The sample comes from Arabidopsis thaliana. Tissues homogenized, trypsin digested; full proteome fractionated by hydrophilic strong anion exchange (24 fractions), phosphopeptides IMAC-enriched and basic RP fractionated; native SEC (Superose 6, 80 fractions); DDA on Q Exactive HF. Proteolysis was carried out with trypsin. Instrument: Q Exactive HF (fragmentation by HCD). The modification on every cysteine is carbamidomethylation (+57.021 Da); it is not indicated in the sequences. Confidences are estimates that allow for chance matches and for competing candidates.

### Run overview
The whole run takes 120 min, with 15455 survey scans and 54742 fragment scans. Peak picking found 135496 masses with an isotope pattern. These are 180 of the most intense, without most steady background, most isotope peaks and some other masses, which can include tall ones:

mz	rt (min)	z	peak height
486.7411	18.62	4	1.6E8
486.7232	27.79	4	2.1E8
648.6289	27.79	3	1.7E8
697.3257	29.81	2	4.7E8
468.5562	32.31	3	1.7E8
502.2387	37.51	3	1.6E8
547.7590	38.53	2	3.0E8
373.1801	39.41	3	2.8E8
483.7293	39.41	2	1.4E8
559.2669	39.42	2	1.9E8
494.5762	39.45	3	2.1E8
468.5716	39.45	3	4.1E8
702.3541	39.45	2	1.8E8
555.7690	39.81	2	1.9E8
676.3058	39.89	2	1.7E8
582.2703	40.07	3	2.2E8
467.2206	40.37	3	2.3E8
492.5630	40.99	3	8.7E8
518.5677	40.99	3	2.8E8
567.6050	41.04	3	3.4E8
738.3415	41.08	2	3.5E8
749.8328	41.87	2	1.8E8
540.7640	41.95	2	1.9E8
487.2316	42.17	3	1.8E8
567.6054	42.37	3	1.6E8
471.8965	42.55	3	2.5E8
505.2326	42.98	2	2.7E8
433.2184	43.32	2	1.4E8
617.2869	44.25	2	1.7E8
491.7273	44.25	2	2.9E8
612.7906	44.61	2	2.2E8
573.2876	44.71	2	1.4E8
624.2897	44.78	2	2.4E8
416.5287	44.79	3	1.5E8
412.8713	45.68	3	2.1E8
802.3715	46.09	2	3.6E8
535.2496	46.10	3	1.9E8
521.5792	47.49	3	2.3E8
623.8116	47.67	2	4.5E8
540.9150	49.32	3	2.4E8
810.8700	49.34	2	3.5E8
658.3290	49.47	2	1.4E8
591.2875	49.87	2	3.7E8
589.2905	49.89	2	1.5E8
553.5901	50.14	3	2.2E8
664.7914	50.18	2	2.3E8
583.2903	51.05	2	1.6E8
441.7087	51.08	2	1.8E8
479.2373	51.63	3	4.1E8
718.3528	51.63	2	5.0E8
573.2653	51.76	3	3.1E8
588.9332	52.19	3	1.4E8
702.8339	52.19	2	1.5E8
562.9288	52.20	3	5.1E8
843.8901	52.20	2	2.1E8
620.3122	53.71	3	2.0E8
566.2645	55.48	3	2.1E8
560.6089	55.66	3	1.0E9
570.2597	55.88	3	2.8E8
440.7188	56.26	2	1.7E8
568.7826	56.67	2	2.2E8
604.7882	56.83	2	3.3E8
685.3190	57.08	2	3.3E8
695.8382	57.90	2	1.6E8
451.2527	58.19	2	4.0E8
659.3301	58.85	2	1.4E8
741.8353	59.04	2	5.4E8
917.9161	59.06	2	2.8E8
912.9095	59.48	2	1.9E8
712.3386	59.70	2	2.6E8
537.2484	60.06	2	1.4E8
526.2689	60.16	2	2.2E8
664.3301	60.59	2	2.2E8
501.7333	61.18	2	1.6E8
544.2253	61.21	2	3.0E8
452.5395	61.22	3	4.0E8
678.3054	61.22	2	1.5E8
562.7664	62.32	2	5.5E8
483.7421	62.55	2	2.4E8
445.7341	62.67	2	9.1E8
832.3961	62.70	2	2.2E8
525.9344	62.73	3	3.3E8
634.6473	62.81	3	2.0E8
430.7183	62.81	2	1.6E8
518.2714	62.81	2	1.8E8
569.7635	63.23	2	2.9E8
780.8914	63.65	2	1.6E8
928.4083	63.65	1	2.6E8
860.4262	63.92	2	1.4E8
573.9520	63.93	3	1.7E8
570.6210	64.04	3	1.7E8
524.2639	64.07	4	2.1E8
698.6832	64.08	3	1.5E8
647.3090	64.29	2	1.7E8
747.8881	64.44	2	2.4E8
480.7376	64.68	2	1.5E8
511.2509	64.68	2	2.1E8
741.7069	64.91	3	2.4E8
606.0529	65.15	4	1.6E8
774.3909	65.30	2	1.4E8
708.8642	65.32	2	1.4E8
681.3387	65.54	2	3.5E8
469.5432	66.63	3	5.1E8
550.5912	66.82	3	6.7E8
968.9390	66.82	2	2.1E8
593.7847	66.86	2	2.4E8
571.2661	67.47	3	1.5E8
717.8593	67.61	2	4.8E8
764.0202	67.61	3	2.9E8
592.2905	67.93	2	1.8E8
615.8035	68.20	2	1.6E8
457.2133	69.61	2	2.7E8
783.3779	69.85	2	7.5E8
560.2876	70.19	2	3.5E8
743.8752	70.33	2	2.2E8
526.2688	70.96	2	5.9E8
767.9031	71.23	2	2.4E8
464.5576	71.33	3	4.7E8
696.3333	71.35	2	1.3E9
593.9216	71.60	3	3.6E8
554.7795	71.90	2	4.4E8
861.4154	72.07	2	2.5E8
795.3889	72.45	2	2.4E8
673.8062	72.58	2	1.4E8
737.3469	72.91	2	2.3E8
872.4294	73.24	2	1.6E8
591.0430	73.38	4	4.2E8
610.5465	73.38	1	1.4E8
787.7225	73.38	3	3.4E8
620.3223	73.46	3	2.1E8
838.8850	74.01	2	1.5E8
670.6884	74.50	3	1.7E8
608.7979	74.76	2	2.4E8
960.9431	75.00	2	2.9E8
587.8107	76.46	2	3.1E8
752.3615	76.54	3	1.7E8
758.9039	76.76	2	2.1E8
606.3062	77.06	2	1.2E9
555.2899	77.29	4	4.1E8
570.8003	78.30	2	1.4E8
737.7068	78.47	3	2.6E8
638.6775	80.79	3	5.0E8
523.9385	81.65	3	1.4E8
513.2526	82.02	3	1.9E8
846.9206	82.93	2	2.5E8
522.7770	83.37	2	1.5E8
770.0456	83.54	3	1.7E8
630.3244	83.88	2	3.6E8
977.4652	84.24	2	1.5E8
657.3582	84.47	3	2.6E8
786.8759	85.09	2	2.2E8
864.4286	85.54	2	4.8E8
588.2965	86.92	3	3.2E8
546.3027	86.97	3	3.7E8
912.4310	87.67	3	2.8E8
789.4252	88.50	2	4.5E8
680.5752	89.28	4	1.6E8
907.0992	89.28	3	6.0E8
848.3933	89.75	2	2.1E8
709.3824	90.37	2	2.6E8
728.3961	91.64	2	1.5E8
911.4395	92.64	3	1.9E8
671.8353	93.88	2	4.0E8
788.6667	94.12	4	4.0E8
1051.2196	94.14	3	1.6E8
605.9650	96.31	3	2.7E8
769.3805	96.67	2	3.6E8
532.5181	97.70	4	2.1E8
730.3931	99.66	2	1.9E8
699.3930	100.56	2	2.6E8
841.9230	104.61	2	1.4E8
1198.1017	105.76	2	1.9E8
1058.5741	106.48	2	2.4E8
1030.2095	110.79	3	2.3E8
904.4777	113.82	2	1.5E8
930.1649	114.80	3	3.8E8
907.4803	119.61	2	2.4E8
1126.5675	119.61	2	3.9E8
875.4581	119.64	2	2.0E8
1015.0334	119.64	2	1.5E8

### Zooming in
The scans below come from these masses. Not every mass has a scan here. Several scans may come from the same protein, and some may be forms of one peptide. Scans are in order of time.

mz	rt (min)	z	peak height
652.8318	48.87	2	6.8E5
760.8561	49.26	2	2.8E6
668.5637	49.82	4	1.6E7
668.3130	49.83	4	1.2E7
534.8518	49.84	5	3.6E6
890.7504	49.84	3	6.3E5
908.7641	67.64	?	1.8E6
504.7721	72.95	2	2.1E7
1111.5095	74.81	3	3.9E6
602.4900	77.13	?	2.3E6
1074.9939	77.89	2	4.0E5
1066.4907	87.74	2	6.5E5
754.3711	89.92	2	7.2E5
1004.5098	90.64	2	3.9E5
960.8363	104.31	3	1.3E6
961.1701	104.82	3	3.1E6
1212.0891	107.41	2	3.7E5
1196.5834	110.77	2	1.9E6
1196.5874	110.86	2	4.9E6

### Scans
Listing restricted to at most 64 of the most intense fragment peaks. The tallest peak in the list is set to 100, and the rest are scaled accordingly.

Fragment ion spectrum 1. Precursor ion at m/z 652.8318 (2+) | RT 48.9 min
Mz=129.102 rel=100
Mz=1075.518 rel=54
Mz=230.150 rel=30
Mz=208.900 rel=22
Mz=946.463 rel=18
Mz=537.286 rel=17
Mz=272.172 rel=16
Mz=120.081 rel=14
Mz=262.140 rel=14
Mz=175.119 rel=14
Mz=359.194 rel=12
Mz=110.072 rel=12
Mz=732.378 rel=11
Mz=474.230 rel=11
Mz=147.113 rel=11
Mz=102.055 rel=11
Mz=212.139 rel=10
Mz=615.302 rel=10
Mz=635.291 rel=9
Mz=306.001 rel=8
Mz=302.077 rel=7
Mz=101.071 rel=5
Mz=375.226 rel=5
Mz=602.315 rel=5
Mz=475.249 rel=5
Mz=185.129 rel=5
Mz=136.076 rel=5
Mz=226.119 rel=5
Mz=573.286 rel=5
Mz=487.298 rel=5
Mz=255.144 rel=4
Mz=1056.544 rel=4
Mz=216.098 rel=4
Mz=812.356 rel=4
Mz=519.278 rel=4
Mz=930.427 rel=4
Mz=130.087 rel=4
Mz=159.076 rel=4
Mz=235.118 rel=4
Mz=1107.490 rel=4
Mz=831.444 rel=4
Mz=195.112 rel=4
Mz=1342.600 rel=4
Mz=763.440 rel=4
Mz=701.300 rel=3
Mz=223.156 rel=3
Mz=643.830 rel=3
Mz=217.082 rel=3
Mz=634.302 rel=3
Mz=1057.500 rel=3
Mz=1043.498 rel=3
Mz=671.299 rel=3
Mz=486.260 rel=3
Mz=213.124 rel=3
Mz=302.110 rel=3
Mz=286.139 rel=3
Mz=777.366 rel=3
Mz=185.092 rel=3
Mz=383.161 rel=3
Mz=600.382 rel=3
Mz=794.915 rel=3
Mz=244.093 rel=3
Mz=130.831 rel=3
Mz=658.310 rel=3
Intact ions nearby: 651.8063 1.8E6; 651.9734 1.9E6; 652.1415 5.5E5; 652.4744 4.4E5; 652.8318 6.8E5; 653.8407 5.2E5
Assignment: TKEDVEEVLDK, 99%
Explained peaks:
102.055	E immonium
129.102	y(1)-H2O
130.087	y(1)-NH3
147.113	y(1)
212.139	b(2)-H2O
213.124	b(2)-NH3
230.150	b(2)
262.140	y(2)
359.194	b(3)
375.226	y(3)
573.286	b(5)
602.315	y(10)²⁺
643.830	parent-H2O²⁺
732.378	y(6)
831.444	y(7)
930.427	b(8)
946.463	y(8)
1057.500	y(9)-H2O
1075.518	y(9)

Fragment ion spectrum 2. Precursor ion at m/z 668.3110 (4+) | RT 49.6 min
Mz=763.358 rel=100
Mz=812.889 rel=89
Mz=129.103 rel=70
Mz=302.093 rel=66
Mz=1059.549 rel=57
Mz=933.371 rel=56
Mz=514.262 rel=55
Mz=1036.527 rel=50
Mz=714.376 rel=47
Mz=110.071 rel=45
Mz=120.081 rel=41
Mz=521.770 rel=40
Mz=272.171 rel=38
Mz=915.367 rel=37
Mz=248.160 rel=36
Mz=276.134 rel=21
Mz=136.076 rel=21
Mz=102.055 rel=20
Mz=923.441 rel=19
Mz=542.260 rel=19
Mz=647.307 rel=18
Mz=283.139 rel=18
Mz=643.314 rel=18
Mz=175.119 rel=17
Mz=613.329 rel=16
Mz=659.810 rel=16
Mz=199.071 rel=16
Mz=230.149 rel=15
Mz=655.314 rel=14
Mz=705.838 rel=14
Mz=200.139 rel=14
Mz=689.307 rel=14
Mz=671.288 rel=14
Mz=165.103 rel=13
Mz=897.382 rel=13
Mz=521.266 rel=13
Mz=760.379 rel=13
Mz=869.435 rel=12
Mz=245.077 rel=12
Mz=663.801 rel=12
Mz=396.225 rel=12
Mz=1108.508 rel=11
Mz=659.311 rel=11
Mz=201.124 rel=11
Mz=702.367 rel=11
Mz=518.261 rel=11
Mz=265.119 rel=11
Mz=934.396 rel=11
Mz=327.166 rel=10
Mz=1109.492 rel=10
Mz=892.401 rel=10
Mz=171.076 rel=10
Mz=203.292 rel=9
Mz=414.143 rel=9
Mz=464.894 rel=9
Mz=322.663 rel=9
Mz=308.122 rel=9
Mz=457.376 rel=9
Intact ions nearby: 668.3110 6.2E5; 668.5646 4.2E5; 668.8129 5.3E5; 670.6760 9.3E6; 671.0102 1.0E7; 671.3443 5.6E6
Assignment: ESTKNEEDIVDTHANCLTVHETK, 90%
Explained peaks:
102.055	a(1)
110.071	H immonium
129.103	y(1)-H2O
199.071	b(2)-H2O
201.124	internal TV
230.149	y(2)-H2O
245.077	internal ED
248.160	y(2)
514.262	y(4)
542.260	y(14)³⁺
613.329	y(5)
655.314	y(11)²⁺
663.801	parent-H2O⁴⁺
671.288	b(6)-H2O
689.307	b(6)
705.838	y(12)²⁺
714.376	y(6)
763.358	y(13)²⁺
812.889	y(14)²⁺
869.435	y(15)²⁺
915.367	b(8)-H2O
933.371	b(8)

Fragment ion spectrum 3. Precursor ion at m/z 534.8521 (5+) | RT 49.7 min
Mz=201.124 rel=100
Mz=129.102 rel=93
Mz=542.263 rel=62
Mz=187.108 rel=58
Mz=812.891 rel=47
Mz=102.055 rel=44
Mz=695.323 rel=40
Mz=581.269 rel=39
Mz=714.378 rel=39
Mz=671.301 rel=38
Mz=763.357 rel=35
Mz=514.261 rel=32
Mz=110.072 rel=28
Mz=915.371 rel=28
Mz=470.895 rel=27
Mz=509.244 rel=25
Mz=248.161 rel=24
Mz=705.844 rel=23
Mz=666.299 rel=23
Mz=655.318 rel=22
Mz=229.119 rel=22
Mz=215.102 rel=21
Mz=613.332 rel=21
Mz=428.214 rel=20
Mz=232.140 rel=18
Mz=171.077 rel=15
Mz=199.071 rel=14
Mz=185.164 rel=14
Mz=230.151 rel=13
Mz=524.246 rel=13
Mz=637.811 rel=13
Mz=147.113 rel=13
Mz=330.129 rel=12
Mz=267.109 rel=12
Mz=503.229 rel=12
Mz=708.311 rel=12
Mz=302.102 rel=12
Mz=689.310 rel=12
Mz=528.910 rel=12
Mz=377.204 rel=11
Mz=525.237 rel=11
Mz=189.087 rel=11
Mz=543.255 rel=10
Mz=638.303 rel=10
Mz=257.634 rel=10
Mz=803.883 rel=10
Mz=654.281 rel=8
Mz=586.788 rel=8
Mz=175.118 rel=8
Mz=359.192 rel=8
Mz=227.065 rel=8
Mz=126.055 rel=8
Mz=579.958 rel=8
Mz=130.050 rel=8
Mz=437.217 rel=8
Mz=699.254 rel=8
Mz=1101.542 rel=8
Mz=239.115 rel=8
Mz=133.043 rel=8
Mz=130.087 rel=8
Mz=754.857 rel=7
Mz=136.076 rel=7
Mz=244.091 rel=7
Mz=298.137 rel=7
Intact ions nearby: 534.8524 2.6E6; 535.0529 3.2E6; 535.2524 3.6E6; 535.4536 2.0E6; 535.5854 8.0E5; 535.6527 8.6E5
Same neutral mass as scan 2, in a different charge state and at about the same time. Shared peaks include that scan's y(4), y(5), y(6), y(11)²⁺, y(12)²⁺, y(13)²⁺, y(14)²⁺ and y(14)³⁺.
Assignment: ESTKNEEDIVDTHANCLTVHETK, 99%
Explained peaks:
102.055	a(1)
110.072	H immonium
129.102	y(1)-H2O
130.087	y(1)-NH3
133.043	C(cam) immonium
147.113	y(1)
189.087	a(2)
199.071	b(2)-H2O
201.124	internal TV
215.102	b(4)-NH3²⁺
229.119	internal DI
230.151	y(2)-H2O
239.115	internal TH
244.091	internal NE
248.161	y(2)
257.634	y(4)²⁺
267.109	internal HE
359.192	y(3)-H2O
377.204	y(3)
428.214	b(4)-H2O
437.217	y(11)³⁺
470.895	y(12)³⁺
509.244	y(13)³⁺
514.261	y(4)
542.263	y(14)³⁺
579.958	y(15)³⁺
586.788	y(10)²⁺
613.332	y(5)
655.318	y(11)²⁺
671.301	b(6)-H2O
689.310	b(6)
705.844	y(12)²⁺
714.378	y(6)
763.357	y(13)²⁺
803.883	y(14)-H2O²⁺
812.891	y(14)²⁺
915.371	b(8)-H2O
1101.542	y(9)

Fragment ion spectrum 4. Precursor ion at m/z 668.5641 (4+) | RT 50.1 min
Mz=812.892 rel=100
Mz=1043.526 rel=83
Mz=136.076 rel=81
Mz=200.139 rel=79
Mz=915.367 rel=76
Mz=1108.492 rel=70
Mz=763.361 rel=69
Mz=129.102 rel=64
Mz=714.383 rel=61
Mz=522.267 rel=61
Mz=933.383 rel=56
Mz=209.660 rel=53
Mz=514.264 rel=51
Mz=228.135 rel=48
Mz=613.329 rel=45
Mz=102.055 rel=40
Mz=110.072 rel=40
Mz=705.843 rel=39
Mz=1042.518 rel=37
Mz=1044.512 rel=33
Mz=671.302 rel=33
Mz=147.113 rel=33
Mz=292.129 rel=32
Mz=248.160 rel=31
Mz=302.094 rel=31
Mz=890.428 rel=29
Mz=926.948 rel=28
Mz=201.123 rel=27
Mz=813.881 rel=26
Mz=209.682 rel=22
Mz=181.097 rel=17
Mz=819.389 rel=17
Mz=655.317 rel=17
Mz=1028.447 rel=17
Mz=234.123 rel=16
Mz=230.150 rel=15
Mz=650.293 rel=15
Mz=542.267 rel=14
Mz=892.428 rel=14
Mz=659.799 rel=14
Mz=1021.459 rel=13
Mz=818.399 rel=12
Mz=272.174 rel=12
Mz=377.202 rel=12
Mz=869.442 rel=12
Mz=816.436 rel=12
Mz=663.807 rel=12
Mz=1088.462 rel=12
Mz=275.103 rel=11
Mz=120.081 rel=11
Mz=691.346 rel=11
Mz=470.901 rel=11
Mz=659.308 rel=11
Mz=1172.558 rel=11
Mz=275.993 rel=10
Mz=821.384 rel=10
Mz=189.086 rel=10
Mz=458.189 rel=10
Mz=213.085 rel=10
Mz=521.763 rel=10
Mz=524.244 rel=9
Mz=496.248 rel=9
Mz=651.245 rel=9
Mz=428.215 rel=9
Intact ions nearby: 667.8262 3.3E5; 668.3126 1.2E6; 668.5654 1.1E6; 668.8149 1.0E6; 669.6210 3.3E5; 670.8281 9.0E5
Assignment: ESTKNEEDIVDTHANCLTVHETK via the M+1 peak, 99%
Explained peaks:
102.055	a(1)
110.072	H immonium
129.102	y(1)-H2O
147.113	y(1)
189.086	a(2)
201.123	internal TV
230.150	y(2)-H2O
248.160	y(2)
377.202	y(3)
428.215	b(4)-H2O
458.189	b(8)-H2O²⁺
470.901	y(12)³⁺
496.248	y(4)-H2O
514.264	y(4)
542.267	y(14)³⁺
613.329	y(5)
655.317	y(11)²⁺
663.807	parent-H2O⁴⁺
671.302	b(6)-H2O
705.843	y(12)²⁺
714.383	y(6)
763.361	y(13)²⁺
812.892	y(14)²⁺
869.442	y(15)²⁺
915.367	b(8)-H2O
926.948	y(16)²⁺
933.383	b(8)
1028.447	b(9)-H2O
1172.558	y(10)

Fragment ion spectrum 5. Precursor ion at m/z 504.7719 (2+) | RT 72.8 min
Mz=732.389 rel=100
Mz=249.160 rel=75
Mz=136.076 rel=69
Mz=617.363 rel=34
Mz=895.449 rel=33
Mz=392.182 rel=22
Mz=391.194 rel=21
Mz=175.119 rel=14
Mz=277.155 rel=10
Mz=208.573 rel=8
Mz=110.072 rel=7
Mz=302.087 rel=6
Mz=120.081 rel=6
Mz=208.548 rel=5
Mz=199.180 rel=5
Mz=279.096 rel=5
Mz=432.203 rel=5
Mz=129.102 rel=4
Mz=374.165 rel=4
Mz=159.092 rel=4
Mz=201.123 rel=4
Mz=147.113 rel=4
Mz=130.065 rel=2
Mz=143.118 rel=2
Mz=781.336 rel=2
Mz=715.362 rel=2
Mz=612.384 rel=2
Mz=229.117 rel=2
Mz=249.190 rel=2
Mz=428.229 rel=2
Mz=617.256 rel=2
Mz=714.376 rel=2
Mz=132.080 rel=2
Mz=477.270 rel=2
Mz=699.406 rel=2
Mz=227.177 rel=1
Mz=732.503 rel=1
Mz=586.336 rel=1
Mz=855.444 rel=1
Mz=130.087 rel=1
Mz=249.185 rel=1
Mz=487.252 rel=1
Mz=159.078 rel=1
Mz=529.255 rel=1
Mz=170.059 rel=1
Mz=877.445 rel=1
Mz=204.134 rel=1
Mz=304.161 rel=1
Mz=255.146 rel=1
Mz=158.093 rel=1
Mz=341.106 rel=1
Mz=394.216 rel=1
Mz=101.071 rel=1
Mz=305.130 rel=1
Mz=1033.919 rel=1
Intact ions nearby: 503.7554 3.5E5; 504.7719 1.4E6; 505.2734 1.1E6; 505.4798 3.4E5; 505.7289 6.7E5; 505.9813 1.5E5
Assignment: LYDLLSER, 99%
Explained peaks:
136.076	Y immonium
158.093	y(1)-NH3
175.119	y(1)
199.180	internal LL-CO
201.123	internal LS
227.177	internal LL
229.117	internal DL
249.160	a(2)
277.155	b(2)
279.096	internal YD
304.161	y(2)
391.194	y(3)
392.182	b(3)
487.252	b(4)-H2O
617.363	y(5)
714.376	y(6)-H2O
715.362	y(6)-NH3
732.389	y(6)
877.445	y(7)-H2O
895.449	y(7)

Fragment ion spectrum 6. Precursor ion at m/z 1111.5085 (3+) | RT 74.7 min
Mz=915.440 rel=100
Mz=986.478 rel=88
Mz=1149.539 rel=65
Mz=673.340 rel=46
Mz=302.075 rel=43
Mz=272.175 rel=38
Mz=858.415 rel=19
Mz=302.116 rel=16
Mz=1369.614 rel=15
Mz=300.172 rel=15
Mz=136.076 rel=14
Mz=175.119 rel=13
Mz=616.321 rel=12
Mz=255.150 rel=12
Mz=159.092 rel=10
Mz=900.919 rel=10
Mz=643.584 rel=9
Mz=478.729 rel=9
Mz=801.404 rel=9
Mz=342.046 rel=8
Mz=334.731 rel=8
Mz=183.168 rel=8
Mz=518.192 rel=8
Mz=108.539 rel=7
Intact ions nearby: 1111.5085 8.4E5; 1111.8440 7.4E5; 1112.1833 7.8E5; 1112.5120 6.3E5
Assignment: WLQSTGLQHFQSSANDYGYYAGGQGGGGQAAR, 90%
Explained peaks:
136.076	Y immonium
159.092	W immonium
175.119	y(1)
272.175	a(2)
300.172	b(2)
673.340	b(6)
801.404	y(9)
858.415	y(10)
900.919	b(16)²⁺
915.440	y(11)
986.478	y(12)
1149.539	y(13)
1369.614	y(15)

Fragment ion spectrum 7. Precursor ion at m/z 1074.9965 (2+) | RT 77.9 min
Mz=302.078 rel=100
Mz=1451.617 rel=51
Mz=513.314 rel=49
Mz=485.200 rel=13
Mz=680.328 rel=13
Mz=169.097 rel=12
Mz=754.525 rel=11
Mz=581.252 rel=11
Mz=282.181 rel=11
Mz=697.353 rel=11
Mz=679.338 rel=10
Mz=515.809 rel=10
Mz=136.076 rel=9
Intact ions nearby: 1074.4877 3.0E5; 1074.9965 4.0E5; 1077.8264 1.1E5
Assignment: DNSPALVFQDDGGGM[Oxidation]DPAGLR via the M+1 peak, 60%
Explained peaks:
169.097	internal PA
282.181	internal PAL
485.200	b(5)
513.314	y(5)
581.252	b(6)-NH3
679.338	b(7)-H2O
680.328	b(7)-NH3
697.353	b(7)
1451.617	y(14)

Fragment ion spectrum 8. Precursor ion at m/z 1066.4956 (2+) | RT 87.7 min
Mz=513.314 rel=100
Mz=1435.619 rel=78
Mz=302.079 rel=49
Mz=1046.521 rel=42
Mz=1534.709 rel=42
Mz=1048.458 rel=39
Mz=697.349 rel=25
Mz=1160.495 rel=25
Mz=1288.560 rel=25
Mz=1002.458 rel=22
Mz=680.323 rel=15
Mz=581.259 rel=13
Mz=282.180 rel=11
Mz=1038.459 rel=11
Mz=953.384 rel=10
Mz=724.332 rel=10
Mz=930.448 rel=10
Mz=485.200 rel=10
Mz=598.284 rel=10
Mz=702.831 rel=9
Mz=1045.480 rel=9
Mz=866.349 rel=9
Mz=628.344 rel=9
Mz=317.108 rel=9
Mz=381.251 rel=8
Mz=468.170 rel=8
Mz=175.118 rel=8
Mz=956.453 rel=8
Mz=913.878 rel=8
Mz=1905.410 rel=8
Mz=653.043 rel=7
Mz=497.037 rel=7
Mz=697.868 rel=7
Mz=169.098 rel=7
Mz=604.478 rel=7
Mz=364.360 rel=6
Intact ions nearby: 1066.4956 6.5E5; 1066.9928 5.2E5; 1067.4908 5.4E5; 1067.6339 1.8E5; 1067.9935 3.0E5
Assignment: DNSPALVFQDDGGGMDPAGLR, 90%
Explained peaks:
169.098	internal PA
175.118	y(1)
282.180	internal PAL
317.108	b(3)
381.251	internal PALV
468.170	b(5)-NH3
485.200	b(5)
513.314	y(5)
581.259	b(6)-NH3
598.284	b(6)
628.344	y(6)
680.323	b(7)-NH3
697.349	b(7)
930.448	y(10)
1045.480	y(11)
1160.495	y(12)
1288.560	y(13)
1435.619	y(14)
1534.709	y(15)

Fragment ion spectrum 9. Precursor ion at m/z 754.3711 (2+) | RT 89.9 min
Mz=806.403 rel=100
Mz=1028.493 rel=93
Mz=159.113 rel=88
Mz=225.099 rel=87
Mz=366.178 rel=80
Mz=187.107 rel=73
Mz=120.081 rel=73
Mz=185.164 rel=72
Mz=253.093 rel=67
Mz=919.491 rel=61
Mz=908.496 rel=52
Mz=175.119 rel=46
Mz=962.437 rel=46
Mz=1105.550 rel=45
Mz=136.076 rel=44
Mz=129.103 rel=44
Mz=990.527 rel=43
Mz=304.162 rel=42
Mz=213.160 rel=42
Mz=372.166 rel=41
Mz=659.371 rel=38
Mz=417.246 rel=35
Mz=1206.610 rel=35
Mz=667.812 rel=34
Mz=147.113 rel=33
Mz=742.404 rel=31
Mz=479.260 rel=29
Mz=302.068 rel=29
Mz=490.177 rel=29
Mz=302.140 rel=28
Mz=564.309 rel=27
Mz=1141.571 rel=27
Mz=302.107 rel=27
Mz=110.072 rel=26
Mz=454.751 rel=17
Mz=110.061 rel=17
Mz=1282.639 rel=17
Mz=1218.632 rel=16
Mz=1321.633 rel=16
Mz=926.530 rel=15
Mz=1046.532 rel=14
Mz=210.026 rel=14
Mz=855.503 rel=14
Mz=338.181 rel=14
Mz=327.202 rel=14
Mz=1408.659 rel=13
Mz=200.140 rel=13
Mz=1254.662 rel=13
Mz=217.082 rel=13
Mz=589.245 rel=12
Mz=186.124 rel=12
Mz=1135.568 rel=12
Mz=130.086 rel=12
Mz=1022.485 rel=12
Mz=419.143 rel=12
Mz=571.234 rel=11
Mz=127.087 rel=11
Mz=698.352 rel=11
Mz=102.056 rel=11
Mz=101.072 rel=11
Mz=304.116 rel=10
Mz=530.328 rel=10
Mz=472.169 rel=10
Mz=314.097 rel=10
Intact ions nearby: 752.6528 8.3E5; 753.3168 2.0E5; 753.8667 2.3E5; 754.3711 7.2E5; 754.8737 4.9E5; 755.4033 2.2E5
Assignment: VSDTDAIM[Oxidation]ELIER, 99%
Explained peaks:
102.056	E immonium
159.113	a(2)
175.119	y(1)
187.107	b(2)
302.140	b(3)
304.116	internal SDT
304.162	y(2)
417.246	y(3)
419.143	internal SDTD
530.328	y(4)
571.234	b(6)-H2O
589.245	b(6)
659.371	y(5)
742.404	y(6)-CH4SO
806.403	y(6)
919.491	y(7)
926.530	y(8)-CH4SO
990.527	y(8)
1105.550	y(9)
1206.610	y(10)
1321.633	y(11)
1408.659	y(12)

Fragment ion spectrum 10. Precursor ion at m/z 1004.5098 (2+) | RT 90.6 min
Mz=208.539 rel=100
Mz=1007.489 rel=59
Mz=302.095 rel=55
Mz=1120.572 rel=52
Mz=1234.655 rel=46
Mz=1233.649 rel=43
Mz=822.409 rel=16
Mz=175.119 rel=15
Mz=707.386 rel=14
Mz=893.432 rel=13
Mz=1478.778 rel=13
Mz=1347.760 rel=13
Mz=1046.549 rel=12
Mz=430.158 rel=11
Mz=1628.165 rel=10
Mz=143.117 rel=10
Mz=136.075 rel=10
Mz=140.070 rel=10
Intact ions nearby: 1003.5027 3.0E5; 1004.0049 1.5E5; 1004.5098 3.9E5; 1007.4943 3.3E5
Assignment: VAENDMLLINADYQQLR via the M+2 peak, 90%
Explained peaks:
136.075	Y immonium
143.117	a(2)
175.119	y(1)
430.158	internal AEND
707.386	y(5)
822.409	y(6)
893.432	y(7)
1007.489	y(8)
1120.572	y(9)
1233.649	y(10)
1234.655	y(10) M+1

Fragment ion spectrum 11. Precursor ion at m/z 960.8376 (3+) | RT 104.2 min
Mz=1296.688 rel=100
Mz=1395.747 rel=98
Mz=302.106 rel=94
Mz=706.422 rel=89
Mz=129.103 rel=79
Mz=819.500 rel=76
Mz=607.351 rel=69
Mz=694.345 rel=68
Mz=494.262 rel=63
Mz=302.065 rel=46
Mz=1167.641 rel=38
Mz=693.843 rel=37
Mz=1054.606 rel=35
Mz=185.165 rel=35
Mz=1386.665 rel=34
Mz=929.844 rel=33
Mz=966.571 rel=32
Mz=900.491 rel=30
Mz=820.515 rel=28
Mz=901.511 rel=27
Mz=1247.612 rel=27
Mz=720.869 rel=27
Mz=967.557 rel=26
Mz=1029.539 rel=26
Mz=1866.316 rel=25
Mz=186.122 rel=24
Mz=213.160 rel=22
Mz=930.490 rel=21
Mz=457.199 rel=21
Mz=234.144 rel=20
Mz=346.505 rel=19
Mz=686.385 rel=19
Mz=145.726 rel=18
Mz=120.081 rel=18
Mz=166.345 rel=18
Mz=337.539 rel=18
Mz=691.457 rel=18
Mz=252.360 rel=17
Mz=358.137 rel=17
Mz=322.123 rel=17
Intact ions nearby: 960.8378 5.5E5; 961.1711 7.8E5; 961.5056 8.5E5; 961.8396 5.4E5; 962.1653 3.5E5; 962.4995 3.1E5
Assignment: VLKDETTLEENNVVENSFIVIM[Oxidation]LSK, 99%
Explained peaks:
120.081	F immonium
129.103	y(1)-H2O
185.165	a(2)
213.160	b(2)
234.144	y(2)
358.137	internal ENN
494.262	y(4)
607.351	y(5)
686.385	b(6)
693.843	b(12)²⁺
706.422	y(6)
819.500	y(7)
900.491	b(8)
966.571	y(8)
1029.539	b(9)
1167.641	y(10)
1296.688	y(11)
1386.665	b(12)
1395.747	y(12)

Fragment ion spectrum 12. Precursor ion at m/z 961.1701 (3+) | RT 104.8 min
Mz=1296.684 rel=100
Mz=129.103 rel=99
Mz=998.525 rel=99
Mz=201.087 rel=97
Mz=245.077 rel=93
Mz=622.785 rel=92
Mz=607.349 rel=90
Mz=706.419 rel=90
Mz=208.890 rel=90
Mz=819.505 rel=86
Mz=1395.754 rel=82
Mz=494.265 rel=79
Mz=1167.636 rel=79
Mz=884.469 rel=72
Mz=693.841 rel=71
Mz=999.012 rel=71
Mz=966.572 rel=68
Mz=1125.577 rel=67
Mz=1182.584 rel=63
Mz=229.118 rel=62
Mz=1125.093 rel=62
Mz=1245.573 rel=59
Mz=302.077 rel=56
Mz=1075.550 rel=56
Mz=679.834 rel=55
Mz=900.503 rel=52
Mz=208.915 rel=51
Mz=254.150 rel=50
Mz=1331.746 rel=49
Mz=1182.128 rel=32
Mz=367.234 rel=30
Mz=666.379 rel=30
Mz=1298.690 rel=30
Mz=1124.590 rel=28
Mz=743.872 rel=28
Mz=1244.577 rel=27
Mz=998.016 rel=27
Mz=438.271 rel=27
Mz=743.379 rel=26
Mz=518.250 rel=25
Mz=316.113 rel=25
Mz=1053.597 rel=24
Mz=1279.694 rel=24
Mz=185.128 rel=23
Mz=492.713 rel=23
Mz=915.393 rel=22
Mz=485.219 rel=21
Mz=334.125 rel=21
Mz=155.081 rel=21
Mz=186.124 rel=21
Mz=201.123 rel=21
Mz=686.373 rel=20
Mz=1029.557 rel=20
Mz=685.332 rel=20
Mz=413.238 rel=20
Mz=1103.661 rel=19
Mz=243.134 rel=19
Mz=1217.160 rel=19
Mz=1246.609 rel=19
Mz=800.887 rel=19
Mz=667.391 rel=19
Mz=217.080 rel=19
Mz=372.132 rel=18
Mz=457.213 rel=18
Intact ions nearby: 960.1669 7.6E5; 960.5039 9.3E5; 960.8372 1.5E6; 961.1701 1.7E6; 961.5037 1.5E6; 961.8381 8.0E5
Assignment: VLKDETTLEENNVVENSFIVIM[Oxidation]LSK via the M+1 peak, 99%
Explained peaks:
129.103	y(1)-H2O
438.271	b(4)-H2O
494.265	y(4)
607.349	y(5)
685.332	b(12)-NH3²⁺
686.373	b(6)
693.841	b(12)²⁺
706.419	y(6)
743.379	b(13)²⁺
819.505	y(7)
900.503	b(8)
966.572	y(8)
1029.557	b(9)
1053.597	y(9)
1167.636	y(10)
1296.684	y(11)
1395.754	y(12)

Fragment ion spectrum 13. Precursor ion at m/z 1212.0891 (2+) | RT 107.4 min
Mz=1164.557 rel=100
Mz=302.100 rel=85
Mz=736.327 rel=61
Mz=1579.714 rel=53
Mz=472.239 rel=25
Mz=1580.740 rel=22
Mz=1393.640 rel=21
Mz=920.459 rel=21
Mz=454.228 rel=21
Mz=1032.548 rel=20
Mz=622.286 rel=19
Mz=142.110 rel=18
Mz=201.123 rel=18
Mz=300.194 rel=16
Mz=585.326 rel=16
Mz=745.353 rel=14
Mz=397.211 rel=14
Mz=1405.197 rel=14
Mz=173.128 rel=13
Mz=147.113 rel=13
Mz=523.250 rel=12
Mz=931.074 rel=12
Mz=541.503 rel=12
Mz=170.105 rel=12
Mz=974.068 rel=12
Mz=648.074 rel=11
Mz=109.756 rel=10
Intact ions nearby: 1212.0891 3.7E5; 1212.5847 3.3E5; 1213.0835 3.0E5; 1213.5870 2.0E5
Assignment: GIDSVICVSVNDPFAINGW[Dioxidation]AEK, 35%
Explained peaks:
147.113	y(1)
300.194	internal SVI
454.228	b(5)-H2O
472.239	b(5)
585.326	b(6)
622.286	y(5)
736.327	y(6)
745.353	b(7)
920.459	y(8)
1164.557	y(10)
1393.640	y(12)
1579.714	y(14)

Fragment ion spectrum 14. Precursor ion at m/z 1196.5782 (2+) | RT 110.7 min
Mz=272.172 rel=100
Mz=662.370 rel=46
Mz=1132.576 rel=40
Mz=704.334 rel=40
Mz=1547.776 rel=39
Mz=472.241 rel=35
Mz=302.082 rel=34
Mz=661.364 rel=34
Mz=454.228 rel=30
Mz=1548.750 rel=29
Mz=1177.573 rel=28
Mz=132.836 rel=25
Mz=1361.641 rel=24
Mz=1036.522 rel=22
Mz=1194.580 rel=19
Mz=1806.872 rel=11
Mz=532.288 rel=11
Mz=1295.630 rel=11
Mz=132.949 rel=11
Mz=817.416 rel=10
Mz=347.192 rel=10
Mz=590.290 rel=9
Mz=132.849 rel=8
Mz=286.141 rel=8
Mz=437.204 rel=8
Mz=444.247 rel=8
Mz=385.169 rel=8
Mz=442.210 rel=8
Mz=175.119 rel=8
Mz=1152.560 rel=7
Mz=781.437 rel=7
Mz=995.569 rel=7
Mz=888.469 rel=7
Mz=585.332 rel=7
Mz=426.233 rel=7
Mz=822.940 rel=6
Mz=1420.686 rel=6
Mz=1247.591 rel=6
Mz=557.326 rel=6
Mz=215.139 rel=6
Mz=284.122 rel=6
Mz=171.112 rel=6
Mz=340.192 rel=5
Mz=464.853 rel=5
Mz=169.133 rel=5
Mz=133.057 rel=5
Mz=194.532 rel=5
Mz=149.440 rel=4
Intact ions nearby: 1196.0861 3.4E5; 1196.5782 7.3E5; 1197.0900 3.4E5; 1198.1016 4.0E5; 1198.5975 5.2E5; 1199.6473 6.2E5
Assignment: GIDSVICVSVN[Deamidated]DPFAINGWAEK, 60%; or GIDSVICVSVNDPFAINGWAEK via the M+1 peak, 30%
The extra dalton could be deamidation or an isotope peak.
Explained peaks (first sequence):
171.112	b(2)
286.141	b(3)
347.192	y(3)
444.247	a(5)
454.228	b(5)-H2O
472.241	b(5)
557.326	a(6)
585.332	b(6)
590.290	y(5)
704.334	y(6)
817.416	y(7)
888.469	y(8)
1132.576	y(10)
1247.591	y(11)
1548.750	y(14)

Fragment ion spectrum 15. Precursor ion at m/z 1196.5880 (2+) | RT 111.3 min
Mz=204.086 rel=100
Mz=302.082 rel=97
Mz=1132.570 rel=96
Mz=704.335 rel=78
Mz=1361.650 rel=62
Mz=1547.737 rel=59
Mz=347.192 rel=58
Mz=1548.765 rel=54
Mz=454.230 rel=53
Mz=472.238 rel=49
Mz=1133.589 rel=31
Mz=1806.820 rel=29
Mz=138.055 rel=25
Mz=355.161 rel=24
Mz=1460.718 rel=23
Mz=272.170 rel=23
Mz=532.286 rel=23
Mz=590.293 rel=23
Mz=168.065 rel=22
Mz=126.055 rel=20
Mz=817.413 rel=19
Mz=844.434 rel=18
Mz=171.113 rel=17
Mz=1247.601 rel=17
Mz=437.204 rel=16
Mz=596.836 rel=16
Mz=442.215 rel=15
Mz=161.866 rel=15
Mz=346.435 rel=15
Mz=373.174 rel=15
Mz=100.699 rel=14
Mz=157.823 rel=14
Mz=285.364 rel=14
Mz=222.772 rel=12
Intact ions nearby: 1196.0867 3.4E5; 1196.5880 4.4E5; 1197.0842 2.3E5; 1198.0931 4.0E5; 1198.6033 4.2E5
Assignment: GIDSVICVSVNDPFAINGWAEK via the M+1 peak, 99%
Explained peaks:
171.113	b(2)
347.192	y(3)
355.161	b(4)-H2O
373.174	b(4)
454.230	b(5)-H2O
472.238	b(5)
590.293	y(5)
704.335	y(6)
817.413	y(7)
844.434	b(8)
1132.570	y(10)
1247.601	y(11)
1361.650	y(12)
1460.718	y(13)
1547.737	y(14)
1806.820	y(16)

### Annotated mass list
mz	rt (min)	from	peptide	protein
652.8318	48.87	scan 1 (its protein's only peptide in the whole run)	TKEDVEEVLDK	TDR (rests on one peptide)
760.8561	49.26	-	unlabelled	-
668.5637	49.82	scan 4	ESTKNEEDIVDTHANCLTVHETK via the M+1 peak	KIN13B
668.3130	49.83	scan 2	ESTKNEEDIVDTHANCLTVHETK	KIN13B
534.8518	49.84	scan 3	ESTKNEEDIVDTHANCLTVHETK	KIN13B
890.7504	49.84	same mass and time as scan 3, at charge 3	ESTKNEEDIVDTHANCLTVHETK	KIN13B
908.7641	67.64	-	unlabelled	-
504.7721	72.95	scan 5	LYDLLSER	KIN13B
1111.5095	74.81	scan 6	WLQSTGLQHFQSSANDYGYYAGGQGGGGQAAR	KIN13B
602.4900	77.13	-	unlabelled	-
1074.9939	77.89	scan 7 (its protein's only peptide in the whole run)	DNSPALVFQDDGGGM[Oxidation]DPAGLR via the M+1 peak (uncertain)	MORC2, if the peptide is right (rests on one peptide)
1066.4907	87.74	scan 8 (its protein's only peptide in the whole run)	DNSPALVFQDDGGGMDPAGLR	MORC2 (rests on one peptide)
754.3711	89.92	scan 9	VSDTDAIM[Oxidation]ELIER	KIN13B
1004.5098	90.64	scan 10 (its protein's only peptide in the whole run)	VAENDMLLINADYQQLR via the M+2 peak	RCD1 (rests on one peptide)
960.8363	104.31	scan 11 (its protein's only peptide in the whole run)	VLKDETTLEENNVVENSFIVIM[Oxidation]LSK	RAD23D (rests on one peptide)
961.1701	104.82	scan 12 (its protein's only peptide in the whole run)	VLKDETTLEENNVVENSFIVIM[Oxidation]LSK via the M+1 peak	RAD23D (rests on one peptide)
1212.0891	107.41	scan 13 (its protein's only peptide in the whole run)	GIDSVICVSVNDPFAINGW[Dioxidation]AEK (only a guess)	PRXIIF, if the peptide is right (rests on one peptide)
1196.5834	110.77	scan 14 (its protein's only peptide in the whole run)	GIDSVICVSVN[Deamidated]DPFAINGWAEK (uncertain)	PRXIIF (rests on one peptide)
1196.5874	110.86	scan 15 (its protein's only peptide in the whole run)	GIDSVICVSVNDPFAINGWAEK via the M+1 peak	PRXIIF (rests on one peptide)

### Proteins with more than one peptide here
- Scans 2, 3, 4, 5, 6 and 9: 4 peptides of Kinesin-like protein KIN-13B (KIN13B, Q940Y8). These scans cover residues 32-63, 183-205, 306-313 and 336-348 of its 684 residues.